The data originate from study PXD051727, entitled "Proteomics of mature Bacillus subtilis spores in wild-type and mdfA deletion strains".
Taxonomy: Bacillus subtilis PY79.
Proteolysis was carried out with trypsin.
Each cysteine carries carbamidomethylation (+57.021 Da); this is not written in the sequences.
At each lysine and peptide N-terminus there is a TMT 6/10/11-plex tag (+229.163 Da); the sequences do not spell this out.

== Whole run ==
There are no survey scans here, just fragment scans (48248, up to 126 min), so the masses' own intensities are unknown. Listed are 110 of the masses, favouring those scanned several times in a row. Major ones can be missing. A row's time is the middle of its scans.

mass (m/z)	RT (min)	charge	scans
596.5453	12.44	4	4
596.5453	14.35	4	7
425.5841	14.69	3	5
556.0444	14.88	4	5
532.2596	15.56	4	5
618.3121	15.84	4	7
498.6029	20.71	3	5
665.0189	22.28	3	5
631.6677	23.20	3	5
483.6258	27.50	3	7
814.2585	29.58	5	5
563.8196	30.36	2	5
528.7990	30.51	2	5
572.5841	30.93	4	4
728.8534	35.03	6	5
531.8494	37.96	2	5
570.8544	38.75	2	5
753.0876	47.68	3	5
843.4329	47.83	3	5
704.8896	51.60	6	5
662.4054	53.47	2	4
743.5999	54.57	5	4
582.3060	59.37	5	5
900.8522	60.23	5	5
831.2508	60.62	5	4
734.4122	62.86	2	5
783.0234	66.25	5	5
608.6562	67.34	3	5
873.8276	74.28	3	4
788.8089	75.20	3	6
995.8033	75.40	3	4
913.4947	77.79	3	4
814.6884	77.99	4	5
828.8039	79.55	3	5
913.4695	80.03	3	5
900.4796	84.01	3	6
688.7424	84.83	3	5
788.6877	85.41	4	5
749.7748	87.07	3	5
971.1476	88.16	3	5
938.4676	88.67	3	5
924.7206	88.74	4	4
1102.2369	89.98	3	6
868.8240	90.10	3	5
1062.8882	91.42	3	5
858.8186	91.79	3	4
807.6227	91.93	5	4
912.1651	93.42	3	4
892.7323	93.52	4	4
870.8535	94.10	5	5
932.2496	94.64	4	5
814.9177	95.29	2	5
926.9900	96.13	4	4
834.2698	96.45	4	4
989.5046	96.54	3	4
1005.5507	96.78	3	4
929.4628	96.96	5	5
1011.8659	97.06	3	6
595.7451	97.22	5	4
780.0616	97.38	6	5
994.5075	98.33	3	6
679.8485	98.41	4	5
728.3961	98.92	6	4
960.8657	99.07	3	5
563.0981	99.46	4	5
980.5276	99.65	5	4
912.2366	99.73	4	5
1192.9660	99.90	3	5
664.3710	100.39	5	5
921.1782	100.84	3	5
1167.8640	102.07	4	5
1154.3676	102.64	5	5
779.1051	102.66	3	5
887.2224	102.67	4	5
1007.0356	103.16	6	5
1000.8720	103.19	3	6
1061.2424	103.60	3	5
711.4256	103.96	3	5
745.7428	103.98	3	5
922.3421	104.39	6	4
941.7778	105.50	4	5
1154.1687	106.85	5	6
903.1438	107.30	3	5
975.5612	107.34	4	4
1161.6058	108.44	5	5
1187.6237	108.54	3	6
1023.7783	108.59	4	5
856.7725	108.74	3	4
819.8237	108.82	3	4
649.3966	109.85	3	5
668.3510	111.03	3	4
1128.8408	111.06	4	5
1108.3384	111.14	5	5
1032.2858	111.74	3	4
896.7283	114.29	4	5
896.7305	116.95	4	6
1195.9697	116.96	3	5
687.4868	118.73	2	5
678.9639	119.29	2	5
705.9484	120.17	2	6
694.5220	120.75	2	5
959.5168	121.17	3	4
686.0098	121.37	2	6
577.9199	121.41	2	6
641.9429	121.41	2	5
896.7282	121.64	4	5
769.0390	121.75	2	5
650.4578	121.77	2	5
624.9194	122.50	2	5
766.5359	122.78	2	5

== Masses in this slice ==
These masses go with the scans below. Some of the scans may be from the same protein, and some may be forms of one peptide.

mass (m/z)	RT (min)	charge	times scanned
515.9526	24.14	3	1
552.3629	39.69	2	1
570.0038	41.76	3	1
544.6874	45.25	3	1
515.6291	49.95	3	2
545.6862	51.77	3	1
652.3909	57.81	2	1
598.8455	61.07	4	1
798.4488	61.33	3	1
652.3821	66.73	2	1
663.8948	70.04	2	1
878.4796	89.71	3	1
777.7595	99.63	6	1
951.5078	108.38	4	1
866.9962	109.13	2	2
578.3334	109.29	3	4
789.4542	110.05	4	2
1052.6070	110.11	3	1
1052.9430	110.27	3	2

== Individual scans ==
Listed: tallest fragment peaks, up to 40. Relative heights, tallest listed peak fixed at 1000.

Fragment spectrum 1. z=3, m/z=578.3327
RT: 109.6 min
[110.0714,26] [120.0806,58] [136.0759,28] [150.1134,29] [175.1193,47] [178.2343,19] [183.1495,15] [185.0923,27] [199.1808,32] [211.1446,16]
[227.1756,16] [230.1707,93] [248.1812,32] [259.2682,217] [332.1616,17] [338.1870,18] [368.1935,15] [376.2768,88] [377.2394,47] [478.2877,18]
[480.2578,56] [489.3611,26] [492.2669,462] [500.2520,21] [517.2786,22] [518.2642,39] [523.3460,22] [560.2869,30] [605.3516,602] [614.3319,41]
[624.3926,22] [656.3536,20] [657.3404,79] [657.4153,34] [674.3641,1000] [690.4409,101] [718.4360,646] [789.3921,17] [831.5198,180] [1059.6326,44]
Ion assignments: 175.1193 -> y1, 480.2578 -> y4, 674.3641 -> y6, 789.3921 -> y7, 377.2394 -> b1, 492.2669 -> b2, 605.3516 -> b3, 718.4360 -> b4, 831.5198 -> b5, 1059.6326 -> b7, 560.2869 -> y5-NH3, 656.3536 -> y6-H2O, 657.3404 -> y6-NH3, 690.4409 -> a4, 185.0923 -> int(PS), 199.1808 -> int(LI-CO), 227.1756 -> int(LI), 332.1616 -> int(PSF), 500.2520 -> int(PPSFA), 120.0806 -> imm. F, 230.1707 -> tag ion
Best match: FDLIILDPPSFAR
Probability correct: 99%
Runners-up: n/a
From: Putative ribosomal RNA large subunit methyltransferase YwbD (ywbD, P39587)

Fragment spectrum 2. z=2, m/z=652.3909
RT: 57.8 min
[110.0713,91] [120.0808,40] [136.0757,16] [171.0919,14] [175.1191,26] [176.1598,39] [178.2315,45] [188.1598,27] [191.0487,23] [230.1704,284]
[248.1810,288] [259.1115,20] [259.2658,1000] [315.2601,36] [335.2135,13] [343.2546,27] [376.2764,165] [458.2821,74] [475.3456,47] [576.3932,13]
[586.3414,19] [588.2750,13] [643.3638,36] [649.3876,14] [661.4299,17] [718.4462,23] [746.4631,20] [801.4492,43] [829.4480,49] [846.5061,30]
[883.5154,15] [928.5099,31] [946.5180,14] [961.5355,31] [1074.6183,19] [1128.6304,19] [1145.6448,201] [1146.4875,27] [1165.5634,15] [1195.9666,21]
Ion assignments: 376.2764 -> y1, 475.3456 -> y2, 661.4299 -> y3, 718.4462 -> y4, 846.5061 -> y5, 961.5355 -> y6, 343.2546 -> b1, 458.2821 -> b2, 586.3414 -> b3, 643.3638 -> b4, 829.4480 -> b5, 928.5099 -> b6, 315.2601 -> a1, 801.4492 -> a5, 230.1704 -> tag ion
Best match: LDQGWVK
Probability correct: 99%
Runners-up: n/a
From: Penicillin-binding protein 3 (pbpC, P42971)

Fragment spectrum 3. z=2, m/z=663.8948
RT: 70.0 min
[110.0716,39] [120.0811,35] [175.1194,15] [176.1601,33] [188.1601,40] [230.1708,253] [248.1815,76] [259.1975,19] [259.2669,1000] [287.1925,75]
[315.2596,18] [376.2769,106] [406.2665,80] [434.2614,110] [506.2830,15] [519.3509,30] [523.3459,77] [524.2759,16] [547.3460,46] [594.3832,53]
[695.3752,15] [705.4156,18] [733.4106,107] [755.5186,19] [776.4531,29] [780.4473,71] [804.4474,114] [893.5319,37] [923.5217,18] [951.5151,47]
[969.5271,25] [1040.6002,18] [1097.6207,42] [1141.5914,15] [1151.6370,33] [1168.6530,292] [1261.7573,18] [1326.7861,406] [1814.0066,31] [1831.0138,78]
Ion assignments: 376.2769 -> y1, 523.3459 -> y2, 594.3832 -> y3, 780.4473 -> y5, 893.5319 -> y6, 1040.6002 -> y7, 287.1925 -> b1, 434.2614 -> b2, 547.3460 -> b3, 733.4106 -> b5, 804.4474 -> b6, 951.5151 -> b7, 259.1975 -> a1, 406.2665 -> a2, 519.3509 -> a3, 705.4156 -> a5, 776.4531 -> a6, 923.5217 -> a7, 1326.7861 -> precursor, 120.0811 -> imm. F, 230.1708 -> tag ion
Best match: GFIDAAFK
Probability correct: 99%
Runners-up: n/a
From: Putative ribosomal RNA large subunit methyltransferase YwbD (ywbD, P39587)

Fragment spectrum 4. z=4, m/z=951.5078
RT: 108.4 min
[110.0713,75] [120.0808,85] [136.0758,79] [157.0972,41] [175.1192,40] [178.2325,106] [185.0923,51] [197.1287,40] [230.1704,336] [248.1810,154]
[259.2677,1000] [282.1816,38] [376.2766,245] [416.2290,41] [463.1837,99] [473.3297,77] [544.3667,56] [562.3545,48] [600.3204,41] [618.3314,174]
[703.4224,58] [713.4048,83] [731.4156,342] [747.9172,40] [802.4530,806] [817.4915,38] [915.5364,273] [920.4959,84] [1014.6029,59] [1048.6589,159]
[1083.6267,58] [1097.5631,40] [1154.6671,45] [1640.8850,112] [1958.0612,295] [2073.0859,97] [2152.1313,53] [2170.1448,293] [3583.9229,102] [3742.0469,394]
Ion assignments: 376.2766 -> y1, 562.3545 -> y2, 1048.6589 -> y4, 1640.8850 -> y9, 1958.0612 -> y12, 618.3314 -> b4, 731.4156 -> b5, 802.4530 -> b6, 915.5364 -> b7, 1014.6029 -> b8, 2152.1313 -> y14-NH3, 600.3204 -> b4-H2O, 713.4048 -> b5-H2O, 1083.6267 -> b9-H2O, 1154.6671 -> b10-H2O, 703.4224 -> a5, 157.0972 -> int(PS-CO), 185.0923 -> int(PS), 463.1837 -> int(PSYD), 120.0808 -> imm. F, 136.0758 -> imm. Y, 230.1704 -> tag ion
Best match: TGETLALVSAPSYDPNGFIFGWSDKEWK
Probability correct: 90%
Runners-up: n/a
From: Penicillin-binding protein 3 (pbpC, P42971)

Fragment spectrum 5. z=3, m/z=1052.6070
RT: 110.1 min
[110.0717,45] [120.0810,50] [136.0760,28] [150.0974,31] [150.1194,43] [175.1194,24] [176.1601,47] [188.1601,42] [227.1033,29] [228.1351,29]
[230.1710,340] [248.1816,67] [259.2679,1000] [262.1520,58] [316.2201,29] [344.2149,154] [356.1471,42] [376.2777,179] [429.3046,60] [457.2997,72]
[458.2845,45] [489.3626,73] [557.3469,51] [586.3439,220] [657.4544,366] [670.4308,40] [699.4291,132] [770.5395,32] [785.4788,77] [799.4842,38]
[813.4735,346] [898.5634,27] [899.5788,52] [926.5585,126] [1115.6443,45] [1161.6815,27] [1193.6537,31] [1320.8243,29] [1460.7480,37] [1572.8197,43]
Ion assignments: 376.2777 -> y1, 489.3626 -> y2, 657.4544 -> y4, 770.5395 -> y5, 899.5788 -> y6, 1161.6815 -> y8, 344.2149 -> b1, 457.2997 -> b2, 586.3439 -> b3, 699.4291 -> b4, 813.4735 -> b5, 926.5585 -> b6, 316.2201 -> a1, 429.3046 -> a2, 785.4788 -> a5, 898.5634 -> a6, 227.1033 -> int(PE), 228.1351 -> int(LN), 356.1471 -> int(PEE), 120.0810 -> imm. F, 230.1710 -> tag ion
Best match: NIELNIPEELQNKFDEIPALK isolated at M+1
Probability correct: 80%
Runners-up: NIELNIPEELQN[+0.9840]KFDEIPALK, probability 15%
From: Uncharacterized protein YdeI (ydeI, P96666)

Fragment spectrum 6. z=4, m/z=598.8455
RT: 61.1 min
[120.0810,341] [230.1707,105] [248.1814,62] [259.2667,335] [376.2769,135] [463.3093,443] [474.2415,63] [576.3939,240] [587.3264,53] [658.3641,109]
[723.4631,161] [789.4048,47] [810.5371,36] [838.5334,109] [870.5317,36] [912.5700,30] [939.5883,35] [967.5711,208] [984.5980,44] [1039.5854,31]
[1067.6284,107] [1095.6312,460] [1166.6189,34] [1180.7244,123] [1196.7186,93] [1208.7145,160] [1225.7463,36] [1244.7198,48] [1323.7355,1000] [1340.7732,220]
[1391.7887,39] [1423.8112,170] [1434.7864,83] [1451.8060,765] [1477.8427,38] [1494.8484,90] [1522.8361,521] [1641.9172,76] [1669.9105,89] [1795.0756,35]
Ion assignments: 376.2769 -> y1, 463.3093 -> y2, 576.3939 -> y3, 723.4631 -> y4, 870.5317 -> y5, 838.5334 -> b3, 967.5711 -> b4, 1095.6312 -> b5, 1208.7145 -> b6, 1323.7355 -> b7, 1451.8060 -> b8, 1522.8361 -> b9, 1669.9105 -> b10, 1434.7864 -> b8-NH3, 810.5371 -> a3, 1180.7244 -> a6, 1423.8112 -> a8, 1494.8484 -> a9, 1641.9172 -> a10, 120.0810 -> imm. F, 230.1707 -> tag ion
Best match: NKHEQIDQAFFLSK
Probability correct: 99%
Runners-up: n/a
From: Putative ribosomal RNA large subunit methyltransferase YwbD (ywbD, P39587)

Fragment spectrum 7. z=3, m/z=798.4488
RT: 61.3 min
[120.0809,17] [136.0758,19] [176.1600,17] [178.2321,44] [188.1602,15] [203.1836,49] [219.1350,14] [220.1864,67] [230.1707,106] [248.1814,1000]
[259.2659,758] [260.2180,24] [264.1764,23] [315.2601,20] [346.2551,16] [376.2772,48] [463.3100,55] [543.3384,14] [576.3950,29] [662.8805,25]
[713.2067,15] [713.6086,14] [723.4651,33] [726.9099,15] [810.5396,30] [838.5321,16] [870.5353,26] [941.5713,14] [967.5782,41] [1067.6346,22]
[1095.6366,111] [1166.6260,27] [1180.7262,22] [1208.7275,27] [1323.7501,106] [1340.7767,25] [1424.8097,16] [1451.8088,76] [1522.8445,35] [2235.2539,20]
Ion assignments: 376.2772 -> y1, 463.3100 -> y2, 576.3950 -> y3, 723.4651 -> y4, 870.5353 -> y5, 941.5713 -> y6, 838.5321 -> b3, 967.5782 -> b4, 1095.6366 -> b5, 1208.7275 -> b6, 1323.7501 -> b7, 1451.8088 -> b8, 1522.8445 -> b9, 810.5396 -> a3, 1180.7262 -> a6, 120.0809 -> imm. F, 230.1707 -> tag ion
Best match: NKHEQIDQAFFLSK isolated at M+1
Probability correct: 80%
Runners-up: NKHEQIDQ[+0.9840]AFFLSK, probability 5%
From: Putative ribosomal RNA large subunit methyltransferase YwbD (ywbD, P39587)

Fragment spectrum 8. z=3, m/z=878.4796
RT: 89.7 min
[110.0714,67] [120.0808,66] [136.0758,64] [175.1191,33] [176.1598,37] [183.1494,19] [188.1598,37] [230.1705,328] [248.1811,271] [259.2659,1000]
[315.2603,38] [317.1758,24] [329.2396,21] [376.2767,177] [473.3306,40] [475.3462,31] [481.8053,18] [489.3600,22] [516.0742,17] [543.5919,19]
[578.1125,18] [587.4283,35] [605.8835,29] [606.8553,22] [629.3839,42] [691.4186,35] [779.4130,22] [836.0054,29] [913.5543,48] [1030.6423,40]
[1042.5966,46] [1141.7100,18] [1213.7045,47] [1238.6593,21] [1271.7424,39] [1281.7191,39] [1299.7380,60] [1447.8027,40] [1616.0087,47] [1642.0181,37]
Ion assignments: 376.2767 -> y1, 475.3462 -> y2, 691.4186 -> y4, 587.4283 -> b1, 913.5543 -> b4, 1042.5966 -> b5, 606.8553 -> b7 2+, 1299.7380 -> b8, 1281.7191 -> b8-H2O, 1271.7424 -> a8, 120.0808 -> imm. F, 136.0758 -> imm. Y, 230.1705 -> tag ion
Best match: KPNDELGSFMYSLSEVK isolated at M+2
Probability correct: 99%
Runners-up: n/a
From: Oxaloacetate tautomerase YisK (yisK, O06724)

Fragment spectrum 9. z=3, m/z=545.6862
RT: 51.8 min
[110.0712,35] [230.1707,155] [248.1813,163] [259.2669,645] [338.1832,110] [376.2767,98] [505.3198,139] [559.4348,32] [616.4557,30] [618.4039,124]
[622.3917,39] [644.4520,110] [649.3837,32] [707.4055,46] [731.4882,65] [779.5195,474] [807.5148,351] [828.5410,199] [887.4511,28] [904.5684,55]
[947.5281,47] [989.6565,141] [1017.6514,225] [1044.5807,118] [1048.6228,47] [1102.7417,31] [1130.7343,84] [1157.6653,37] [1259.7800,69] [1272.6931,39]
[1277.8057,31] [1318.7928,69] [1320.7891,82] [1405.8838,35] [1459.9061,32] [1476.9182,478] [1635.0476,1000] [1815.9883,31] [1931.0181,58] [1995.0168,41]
Ion assignments: 376.2767 -> y1, 505.3198 -> y2, 618.4039 -> y3, 731.4882 -> y4, 828.5410 -> y5, 1048.6228 -> y7, 644.4520 -> b2, 807.5148 -> b3, 904.5684 -> b4, 1017.6514 -> b5, 1130.7343 -> b6, 1259.7800 -> b7, 559.4348 -> a1, 616.4557 -> a2, 779.5195 -> a3, 989.6565 -> a5, 1102.7417 -> a6, 1635.0476 -> precursor, 230.1707 -> tag ion
Best match: KGYPLIEK
Probability correct: 99%
Runners-up: n/a
From: Putative ribosomal RNA large subunit methyltransferase YwbD (ywbD, P39587)

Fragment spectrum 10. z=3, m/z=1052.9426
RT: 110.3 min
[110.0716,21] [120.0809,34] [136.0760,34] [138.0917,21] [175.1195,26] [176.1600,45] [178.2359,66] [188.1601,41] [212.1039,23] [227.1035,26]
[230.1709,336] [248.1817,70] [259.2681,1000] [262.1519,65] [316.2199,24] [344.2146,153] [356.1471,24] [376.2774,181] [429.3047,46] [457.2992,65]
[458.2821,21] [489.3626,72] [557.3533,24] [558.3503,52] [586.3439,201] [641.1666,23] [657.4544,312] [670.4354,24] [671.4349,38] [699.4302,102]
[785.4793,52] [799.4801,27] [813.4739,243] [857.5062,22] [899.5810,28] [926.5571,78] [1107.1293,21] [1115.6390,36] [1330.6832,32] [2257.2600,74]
Ion assignments: 376.2774 -> y1, 489.3626 -> y2, 657.4544 -> y4, 899.5810 -> y6, 344.2146 -> b1, 457.2992 -> b2, 586.3439 -> b3, 699.4302 -> b4, 813.4739 -> b5, 926.5571 -> b6, 316.2199 -> a1, 429.3047 -> a2, 558.3503 -> a3, 671.4349 -> a4, 785.4793 -> a5, 227.1035 -> int(PE), 356.1471 -> int(PEE), 120.0809 -> imm. F, 230.1709 -> tag ion
Best match: NIELNIPEELQNKFDEIPALK isolated at M+2
Probability correct: 80%
Runners-up: NIELNIPEELQN[+0.9840]KFDEIPALK isolated at M+1, probability 15%
From: Uncharacterized protein YdeI (ydeI, P96666)

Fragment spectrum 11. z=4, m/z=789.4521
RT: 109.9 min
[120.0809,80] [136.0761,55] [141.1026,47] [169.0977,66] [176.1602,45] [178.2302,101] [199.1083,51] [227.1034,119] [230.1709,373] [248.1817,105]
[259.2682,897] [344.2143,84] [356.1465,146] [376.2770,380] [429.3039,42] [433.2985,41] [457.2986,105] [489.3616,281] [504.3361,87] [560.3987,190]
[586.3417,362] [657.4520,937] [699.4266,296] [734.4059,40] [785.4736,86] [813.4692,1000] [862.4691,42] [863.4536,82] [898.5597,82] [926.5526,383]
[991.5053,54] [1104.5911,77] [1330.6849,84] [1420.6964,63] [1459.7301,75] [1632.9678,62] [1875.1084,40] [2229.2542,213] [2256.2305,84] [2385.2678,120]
Ion assignments: 376.2770 -> y1, 489.3616 -> y2, 560.3987 -> y3, 657.4520 -> y4, 1632.9678 -> y10, 2229.2542 -> y15, 344.2143 -> b1, 457.2986 -> b2, 586.3417 -> b3, 699.4266 -> b4, 813.4692 -> b5, 926.5526 -> b6, 2256.2305 -> b15, 2385.2678 -> b16, 429.3039 -> a2, 785.4736 -> a5, 898.5597 -> a6, 141.1026 -> int(PA-CO), 169.0977 -> int(PA), 199.1083 -> int(PE-CO), 227.1034 -> int(PE), 356.1465 -> int(PEE), 734.4059 -> int(NKFD), 120.0809 -> imm. F, 230.1709 -> tag ion
Best match: NIELNIPEELQNKFDEIPALK
Probability correct: 99%
Runners-up: n/a
From: Uncharacterized protein YdeI (ydeI, P96666)

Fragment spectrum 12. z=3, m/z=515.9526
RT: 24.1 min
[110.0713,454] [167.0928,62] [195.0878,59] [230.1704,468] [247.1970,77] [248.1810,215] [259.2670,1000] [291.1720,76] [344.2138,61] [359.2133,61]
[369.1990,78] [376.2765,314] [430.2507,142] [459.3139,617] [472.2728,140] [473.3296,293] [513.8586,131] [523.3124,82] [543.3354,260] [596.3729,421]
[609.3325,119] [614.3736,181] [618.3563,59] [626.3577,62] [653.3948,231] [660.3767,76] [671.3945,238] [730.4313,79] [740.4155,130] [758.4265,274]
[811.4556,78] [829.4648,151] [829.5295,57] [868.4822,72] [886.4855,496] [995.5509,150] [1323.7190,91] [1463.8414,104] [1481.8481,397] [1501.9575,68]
Ion assignments: 376.2765 -> y1, 523.3124 -> y2, 660.3767 -> y3, 359.2133 -> b1, 430.2507 -> b2, 543.3354 -> b3, 614.3736 -> b4, 671.3945 -> b5, 758.4265 -> b6, 829.4648 -> b7, 886.4855 -> b8, 459.3139 -> y2-CH4SO, 596.3729 -> y3-CH4SO, 653.3948 -> y4-CH4SO, 740.4155 -> b6-H2O, 811.4556 -> b7-H2O, 868.4822 -> b8-H2O, 730.4313 -> a6, 110.0713 -> imm. H, 230.1704 -> tag ion
Best match: EALAGSAGHM[+15.9949]K
Probability correct: 99%
Runners-up: n/a
From: Putative ribosomal RNA large subunit methyltransferase YwbD (ywbD, P39587)

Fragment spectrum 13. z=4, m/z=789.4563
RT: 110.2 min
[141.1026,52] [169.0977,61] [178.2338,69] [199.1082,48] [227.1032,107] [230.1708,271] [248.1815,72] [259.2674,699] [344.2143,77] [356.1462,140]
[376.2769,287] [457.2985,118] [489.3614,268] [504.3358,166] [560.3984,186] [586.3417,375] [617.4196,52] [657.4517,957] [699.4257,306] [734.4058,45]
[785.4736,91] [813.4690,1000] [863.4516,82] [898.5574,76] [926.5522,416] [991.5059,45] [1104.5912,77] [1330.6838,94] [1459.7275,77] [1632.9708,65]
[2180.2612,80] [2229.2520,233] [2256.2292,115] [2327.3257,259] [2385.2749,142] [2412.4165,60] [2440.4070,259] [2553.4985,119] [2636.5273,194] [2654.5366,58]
Same precursor as scan 11 and at about the same time. The peaks in common include scan 11's b15, b16, y1, y2, y3, y4, y10 and y15.
Ion assignments: 376.2769 -> y1, 489.3614 -> y2, 560.3984 -> y3, 657.4517 -> y4, 1632.9708 -> y10, 2229.2520 -> y15, 344.2143 -> b1, 457.2985 -> b2, 586.3417 -> b3, 699.4257 -> b4, 813.4690 -> b5, 926.5522 -> b6, 2256.2292 -> b15, 2385.2749 -> b16, 785.4736 -> a5, 898.5574 -> a6, 141.1026 -> int(PA-CO), 169.0977 -> int(PA), 199.1082 -> int(PE-CO), 227.1032 -> int(PE), 356.1462 -> int(PEE), 734.4058 -> int(NKFD), 230.1708 -> tag ion
Best match: NIELNIPEELQNKFDEIPALK
Probability correct: 99%
Runners-up: n/a
From: Uncharacterized protein YdeI (ydeI, P96666)

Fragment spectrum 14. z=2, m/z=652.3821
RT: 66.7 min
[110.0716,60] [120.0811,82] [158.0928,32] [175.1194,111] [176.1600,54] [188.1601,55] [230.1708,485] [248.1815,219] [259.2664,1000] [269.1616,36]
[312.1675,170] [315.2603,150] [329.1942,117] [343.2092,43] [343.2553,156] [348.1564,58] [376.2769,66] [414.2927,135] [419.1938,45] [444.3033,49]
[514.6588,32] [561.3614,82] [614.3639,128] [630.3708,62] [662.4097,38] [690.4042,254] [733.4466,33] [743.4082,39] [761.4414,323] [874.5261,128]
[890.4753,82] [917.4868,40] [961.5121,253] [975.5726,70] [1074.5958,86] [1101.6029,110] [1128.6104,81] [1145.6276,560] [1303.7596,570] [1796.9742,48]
Ion assignments: 175.1194 -> y1, 329.1942 -> y3, 614.3639 -> y6, 743.4082 -> y7, 890.4753 -> y8, 961.5121 -> y9, 343.2553 -> b1, 414.2927 -> b2, 561.3614 -> b3, 690.4042 -> b4, 761.4414 -> b5, 874.5261 -> b6, 975.5726 -> b7, 158.0928 -> y1-NH3, 312.1675 -> y3-NH3, 315.2603 -> a1, 662.4097 -> a4, 733.4466 -> a5, 1303.7596 -> precursor, 348.1564 -> int(AFE), 419.1938 -> int(AFEA), 120.0811 -> imm. F, 230.1708 -> tag ion
Best match: IAFEALTPGR
Probability correct: 99%
Runners-up: n/a
From: Uncharacterized protein YdeI (ydeI, P96666)

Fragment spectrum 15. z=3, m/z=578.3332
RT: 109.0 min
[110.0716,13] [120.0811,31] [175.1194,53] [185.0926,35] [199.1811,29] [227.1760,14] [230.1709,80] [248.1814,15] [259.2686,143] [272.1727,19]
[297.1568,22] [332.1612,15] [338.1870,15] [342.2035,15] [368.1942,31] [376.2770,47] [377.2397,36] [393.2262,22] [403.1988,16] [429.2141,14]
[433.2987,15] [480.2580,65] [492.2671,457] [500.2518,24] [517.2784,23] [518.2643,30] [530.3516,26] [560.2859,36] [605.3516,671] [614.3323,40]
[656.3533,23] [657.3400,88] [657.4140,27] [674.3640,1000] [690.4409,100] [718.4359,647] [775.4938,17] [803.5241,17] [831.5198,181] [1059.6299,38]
The same precursor as scan 1. Recurring here: that scan's b2, b3, b4, b5, b7, y1, y4 and y6.
Ion assignments: 175.1194 -> y1, 393.2262 -> y3, 480.2580 -> y4, 674.3640 -> y6, 377.2397 -> b1, 492.2671 -> b2, 605.3516 -> b3, 718.4359 -> b4, 831.5198 -> b5, 1059.6299 -> b7, 560.2859 -> y5-NH3, 656.3533 -> y6-H2O, 657.3400 -> y6-NH3, 690.4409 -> a4, 803.5241 -> a5, 185.0926 -> int(PS), 199.1811 -> int(LI-CO), 227.1760 -> int(LI), 332.1612 -> int(PSF), 342.2035 -> int(DLI), 403.1988 -> int(PSFA), 429.2141 -> int(PPSF), 500.2518 -> int(PPSFA), 120.0811 -> imm. F, 230.1709 -> tag ion
Best match: FDLIILDPPSFAR
Probability correct: 99%
Runners-up: n/a
From: Putative ribosomal RNA large subunit methyltransferase YwbD (ywbD, P39587)

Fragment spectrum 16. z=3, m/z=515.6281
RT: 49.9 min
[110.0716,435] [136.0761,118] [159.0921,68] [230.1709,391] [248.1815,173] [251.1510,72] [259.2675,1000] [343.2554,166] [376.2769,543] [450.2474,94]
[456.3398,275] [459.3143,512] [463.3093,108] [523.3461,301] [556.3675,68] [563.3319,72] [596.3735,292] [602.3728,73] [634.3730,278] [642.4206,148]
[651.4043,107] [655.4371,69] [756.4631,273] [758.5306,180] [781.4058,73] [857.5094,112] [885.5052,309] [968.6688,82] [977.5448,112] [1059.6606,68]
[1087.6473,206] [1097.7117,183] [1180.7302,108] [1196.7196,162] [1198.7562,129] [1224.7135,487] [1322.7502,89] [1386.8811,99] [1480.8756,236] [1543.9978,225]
Ion assignments: 376.2769 -> y1, 343.2554 -> b1, 456.3398 -> b2, 642.4206 -> b3, 756.4631 -> b4, 885.5052 -> b5, 459.3143 -> y2-CH4SO, 596.3735 -> y3-CH4SO, 857.5094 -> a5, 110.0716 -> imm. H, 159.0921 -> imm. W, 230.1709 -> tag ion
Best match: LIWNEHM[+15.9949]K
Probability correct: 99%
Runners-up: n/a
From: ABC transporter permease (ydbK, A0A0C3KLT5)

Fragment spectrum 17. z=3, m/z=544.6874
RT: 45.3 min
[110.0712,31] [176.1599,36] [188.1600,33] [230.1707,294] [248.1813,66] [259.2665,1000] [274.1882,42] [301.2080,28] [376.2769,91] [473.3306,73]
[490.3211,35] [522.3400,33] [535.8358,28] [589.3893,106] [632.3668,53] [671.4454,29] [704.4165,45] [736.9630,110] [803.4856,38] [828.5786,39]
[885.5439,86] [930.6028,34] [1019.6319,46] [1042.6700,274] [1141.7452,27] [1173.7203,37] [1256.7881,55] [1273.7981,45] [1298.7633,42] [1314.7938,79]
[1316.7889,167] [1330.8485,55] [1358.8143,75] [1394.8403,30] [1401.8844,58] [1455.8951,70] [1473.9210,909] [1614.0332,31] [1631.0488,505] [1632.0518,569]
Ion assignments: 376.2769 -> y1, 490.3211 -> y2, 589.3893 -> y3, 704.4165 -> y4, 803.4856 -> y5, 1330.8485 -> y8, 301.2080 -> b1, 828.5786 -> b4, 1042.6700 -> b6, 1141.7452 -> b7, 1631.0488 -> precursor, 230.1707 -> tag ion, 1632.0518 -> precursor isotope
Best match: AGLKVDVNK isolated at M+1
Probability correct: 90%
Runners-up: n/a
From: Uncharacterized protein YdeI (ydeI, P96666)

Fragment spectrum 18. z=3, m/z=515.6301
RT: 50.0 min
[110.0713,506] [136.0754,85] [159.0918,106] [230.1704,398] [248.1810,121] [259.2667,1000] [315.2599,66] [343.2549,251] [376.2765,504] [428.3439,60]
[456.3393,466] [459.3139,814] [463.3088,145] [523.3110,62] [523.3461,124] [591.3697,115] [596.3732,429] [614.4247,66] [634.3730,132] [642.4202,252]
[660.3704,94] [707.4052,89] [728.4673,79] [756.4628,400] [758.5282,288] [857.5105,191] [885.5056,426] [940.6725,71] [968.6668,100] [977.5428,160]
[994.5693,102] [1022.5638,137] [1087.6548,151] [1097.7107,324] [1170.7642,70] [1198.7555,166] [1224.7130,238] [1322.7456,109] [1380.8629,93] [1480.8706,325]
Same precursor as scan 16 and at about the same time. The peaks in common include that scan's b1, b2, b3, b4, b5 and y1.
Ion assignments: 376.2765 -> y1, 523.3110 -> y2, 660.3704 -> y3, 343.2549 -> b1, 456.3393 -> b2, 642.4202 -> b3, 756.4628 -> b4, 885.5056 -> b5, 1022.5638 -> b6, 459.3139 -> y2-CH4SO, 596.3732 -> y3-CH4SO, 315.2599 -> a1, 428.3439 -> a2, 614.4247 -> a3, 728.4673 -> a4, 857.5105 -> a5, 994.5693 -> a6, 110.0713 -> imm. H, 159.0918 -> imm. W, 230.1704 -> tag ion
Best match: LIWNEHM[+15.9949]K
Probability correct: 90%
Runners-up: n/a
From: ABC transporter permease (ydbK, A0A0C3KLT5)

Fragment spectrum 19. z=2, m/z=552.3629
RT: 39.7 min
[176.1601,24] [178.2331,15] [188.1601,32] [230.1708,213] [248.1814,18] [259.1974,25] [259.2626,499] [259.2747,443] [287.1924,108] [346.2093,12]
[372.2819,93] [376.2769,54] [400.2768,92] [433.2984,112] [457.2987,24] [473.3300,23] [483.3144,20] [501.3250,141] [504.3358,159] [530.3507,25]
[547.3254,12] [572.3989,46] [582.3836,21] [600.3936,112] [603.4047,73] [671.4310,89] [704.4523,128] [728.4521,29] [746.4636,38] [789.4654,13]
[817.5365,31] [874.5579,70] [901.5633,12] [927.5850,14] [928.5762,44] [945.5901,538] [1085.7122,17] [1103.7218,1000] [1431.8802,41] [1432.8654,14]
Ion assignments: 376.2769 -> y1, 433.2984 -> y2, 504.3358 -> y3, 603.4047 -> y4, 704.4523 -> y5, 817.5365 -> y6, 287.1924 -> b1, 400.2768 -> b2, 501.3250 -> b3, 600.3936 -> b4, 671.4310 -> b5, 728.4521 -> b6, 483.3144 -> b3-H2O, 582.3836 -> b4-H2O, 259.1974 -> a1, 372.2819 -> a2, 473.3300 -> a3, 572.3989 -> a4, 1103.7218 -> precursor, 230.1708 -> tag ion
Best match: GITVAGK
Probability correct: 99%
Runners-up: n/a
From: Penicillin-binding protein 3 (pbpC, P42971)

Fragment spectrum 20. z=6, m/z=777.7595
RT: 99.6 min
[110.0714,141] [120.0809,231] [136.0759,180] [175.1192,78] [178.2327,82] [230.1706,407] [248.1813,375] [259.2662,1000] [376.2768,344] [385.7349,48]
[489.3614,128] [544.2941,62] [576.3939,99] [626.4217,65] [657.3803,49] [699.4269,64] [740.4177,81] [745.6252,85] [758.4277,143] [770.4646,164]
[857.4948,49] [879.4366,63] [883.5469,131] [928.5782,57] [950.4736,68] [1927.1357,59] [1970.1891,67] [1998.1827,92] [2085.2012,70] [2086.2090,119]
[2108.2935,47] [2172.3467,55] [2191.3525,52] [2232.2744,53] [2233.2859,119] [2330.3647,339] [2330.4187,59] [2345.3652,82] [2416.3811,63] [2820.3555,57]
Ion assignments: -
Best match: unknown

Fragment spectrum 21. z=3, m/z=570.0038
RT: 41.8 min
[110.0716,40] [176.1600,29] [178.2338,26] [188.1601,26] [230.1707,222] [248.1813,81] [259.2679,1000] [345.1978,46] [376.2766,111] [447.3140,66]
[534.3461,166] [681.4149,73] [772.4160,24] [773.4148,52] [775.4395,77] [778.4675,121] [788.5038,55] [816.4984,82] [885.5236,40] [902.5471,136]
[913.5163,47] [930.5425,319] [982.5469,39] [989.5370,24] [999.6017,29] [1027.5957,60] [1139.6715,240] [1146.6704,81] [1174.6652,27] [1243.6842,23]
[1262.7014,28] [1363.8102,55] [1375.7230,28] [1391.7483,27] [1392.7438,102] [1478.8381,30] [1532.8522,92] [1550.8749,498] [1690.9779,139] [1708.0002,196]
Ion assignments: 376.2766 -> y1, 447.3140 -> y2, 534.3461 -> y3, 681.4149 -> y4, 778.4675 -> y5, 1363.8102 -> y8, 345.1978 -> b1, 816.4984 -> b3, 930.5425 -> b4, 1027.5957 -> b5, 1174.6652 -> b6, 913.5163 -> b4-NH3, 1243.6842 -> b7-H2O, 788.5038 -> a3, 902.5471 -> a4, 999.6017 -> a5, 1146.6704 -> a6, 1708.0002 -> precursor, 230.1707 -> tag ion
Best match: DKNNPFSAK
Probability correct: 99%
Runners-up: n/a
From: Penicillin-binding protein 3 (pbpC, P42971)

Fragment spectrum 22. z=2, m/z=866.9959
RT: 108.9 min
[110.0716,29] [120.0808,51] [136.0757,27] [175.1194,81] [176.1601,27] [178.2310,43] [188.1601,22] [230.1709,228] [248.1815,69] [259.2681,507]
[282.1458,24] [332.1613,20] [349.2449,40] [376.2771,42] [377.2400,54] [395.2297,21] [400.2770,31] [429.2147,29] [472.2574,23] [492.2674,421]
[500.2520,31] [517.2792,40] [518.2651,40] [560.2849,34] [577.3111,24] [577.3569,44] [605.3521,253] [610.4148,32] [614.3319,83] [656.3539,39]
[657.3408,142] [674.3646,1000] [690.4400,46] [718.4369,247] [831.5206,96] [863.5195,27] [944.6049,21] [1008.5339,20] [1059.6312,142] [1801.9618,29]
Same neutral mass as scan 15, at another charge and at about the same time. The peaks in common include scan 15's b1, b2, b3, b4, b5, b7, y1 and y6.
Ion assignments: 175.1194 -> y1, 577.3111 -> y5, 674.3646 -> y6, 377.2400 -> b1, 492.2674 -> b2, 605.3521 -> b3, 718.4369 -> b4, 831.5206 -> b5, 944.6049 -> b6, 1059.6312 -> b7, 560.2849 -> y5-NH3, 656.3539 -> y6-H2O, 657.3408 -> y6-NH3, 349.2449 -> a1, 577.3569 -> a3, 690.4400 -> a4, 282.1458 -> int(PPS), 332.1613 -> int(PSF), 429.2147 -> int(PPSF), 500.2520 -> int(PPSFA), 120.0808 -> imm. F, 230.1709 -> tag ion
Best match: FDLIILDPPSFAR
Probability correct: 99%
Runners-up: n/a
From: Putative ribosomal RNA large subunit methyltransferase YwbD (ywbD, P39587)

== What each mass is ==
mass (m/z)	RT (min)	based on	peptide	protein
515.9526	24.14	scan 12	EALAGSAGHM[+15.9949]K	ywbD
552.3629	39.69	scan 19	GITVAGK	pbpC
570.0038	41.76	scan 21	DKNNPFSAK	pbpC
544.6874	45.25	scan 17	AGLKVDVNK isolated at M+1	ydeI
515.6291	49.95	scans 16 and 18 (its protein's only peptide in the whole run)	LIWNEHM[+15.9949]K	ydbK (rests on one peptide)
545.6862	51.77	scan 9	KGYPLIEK	ywbD
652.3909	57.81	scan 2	LDQGWVK	pbpC
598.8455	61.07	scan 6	NKHEQIDQAFFLSK	ywbD
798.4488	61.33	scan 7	NKHEQIDQAFFLSK isolated at M+1 (uncertain)	ywbD
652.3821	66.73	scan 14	IAFEALTPGR	ydeI
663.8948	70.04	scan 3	GFIDAAFK	ywbD
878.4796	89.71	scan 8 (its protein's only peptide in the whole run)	KPNDELGSFMYSLSEVK isolated at M+2	yisK (rests on one peptide)
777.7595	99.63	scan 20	no label	-
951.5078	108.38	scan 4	TGETLALVSAPSYDPNGFIFGWSDKEWK	pbpC
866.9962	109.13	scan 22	FDLIILDPPSFAR	ywbD
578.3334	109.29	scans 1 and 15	FDLIILDPPSFAR	ywbD
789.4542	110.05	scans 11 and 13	NIELNIPEELQNKFDEIPALK	ydeI
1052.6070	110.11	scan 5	NIELNIPEELQNKFDEIPALK isolated at M+1 (uncertain)	ydeI
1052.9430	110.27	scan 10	NIELNIPEELQNKFDEIPALK isolated at M+2 (uncertain)	ydeI

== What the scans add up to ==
- Scans 1, 3, 6, 7, 9, 12, 15 and 22: 5 peptides of Putative ribosomal RNA large subunit methyltransferase YwbD (ywbD, P39587). These scans cover residues 16-34, 69-82, 294-306 and 351-358 of its 396 residues.
- Scans 2, 4, 19 and 21: 4 peptides of Penicillin-binding protein 3 (pbpC, P42971). These scans cover residues 212-218, 361-388, 393-401 and 602-608 of its 668 residues.
- Scans 5, 10, 11, 13, 14 and 17: 3 peptides of Uncharacterized protein YdeI (ydeI, P96666). These scans cover residues 122-161 of its 197 residues.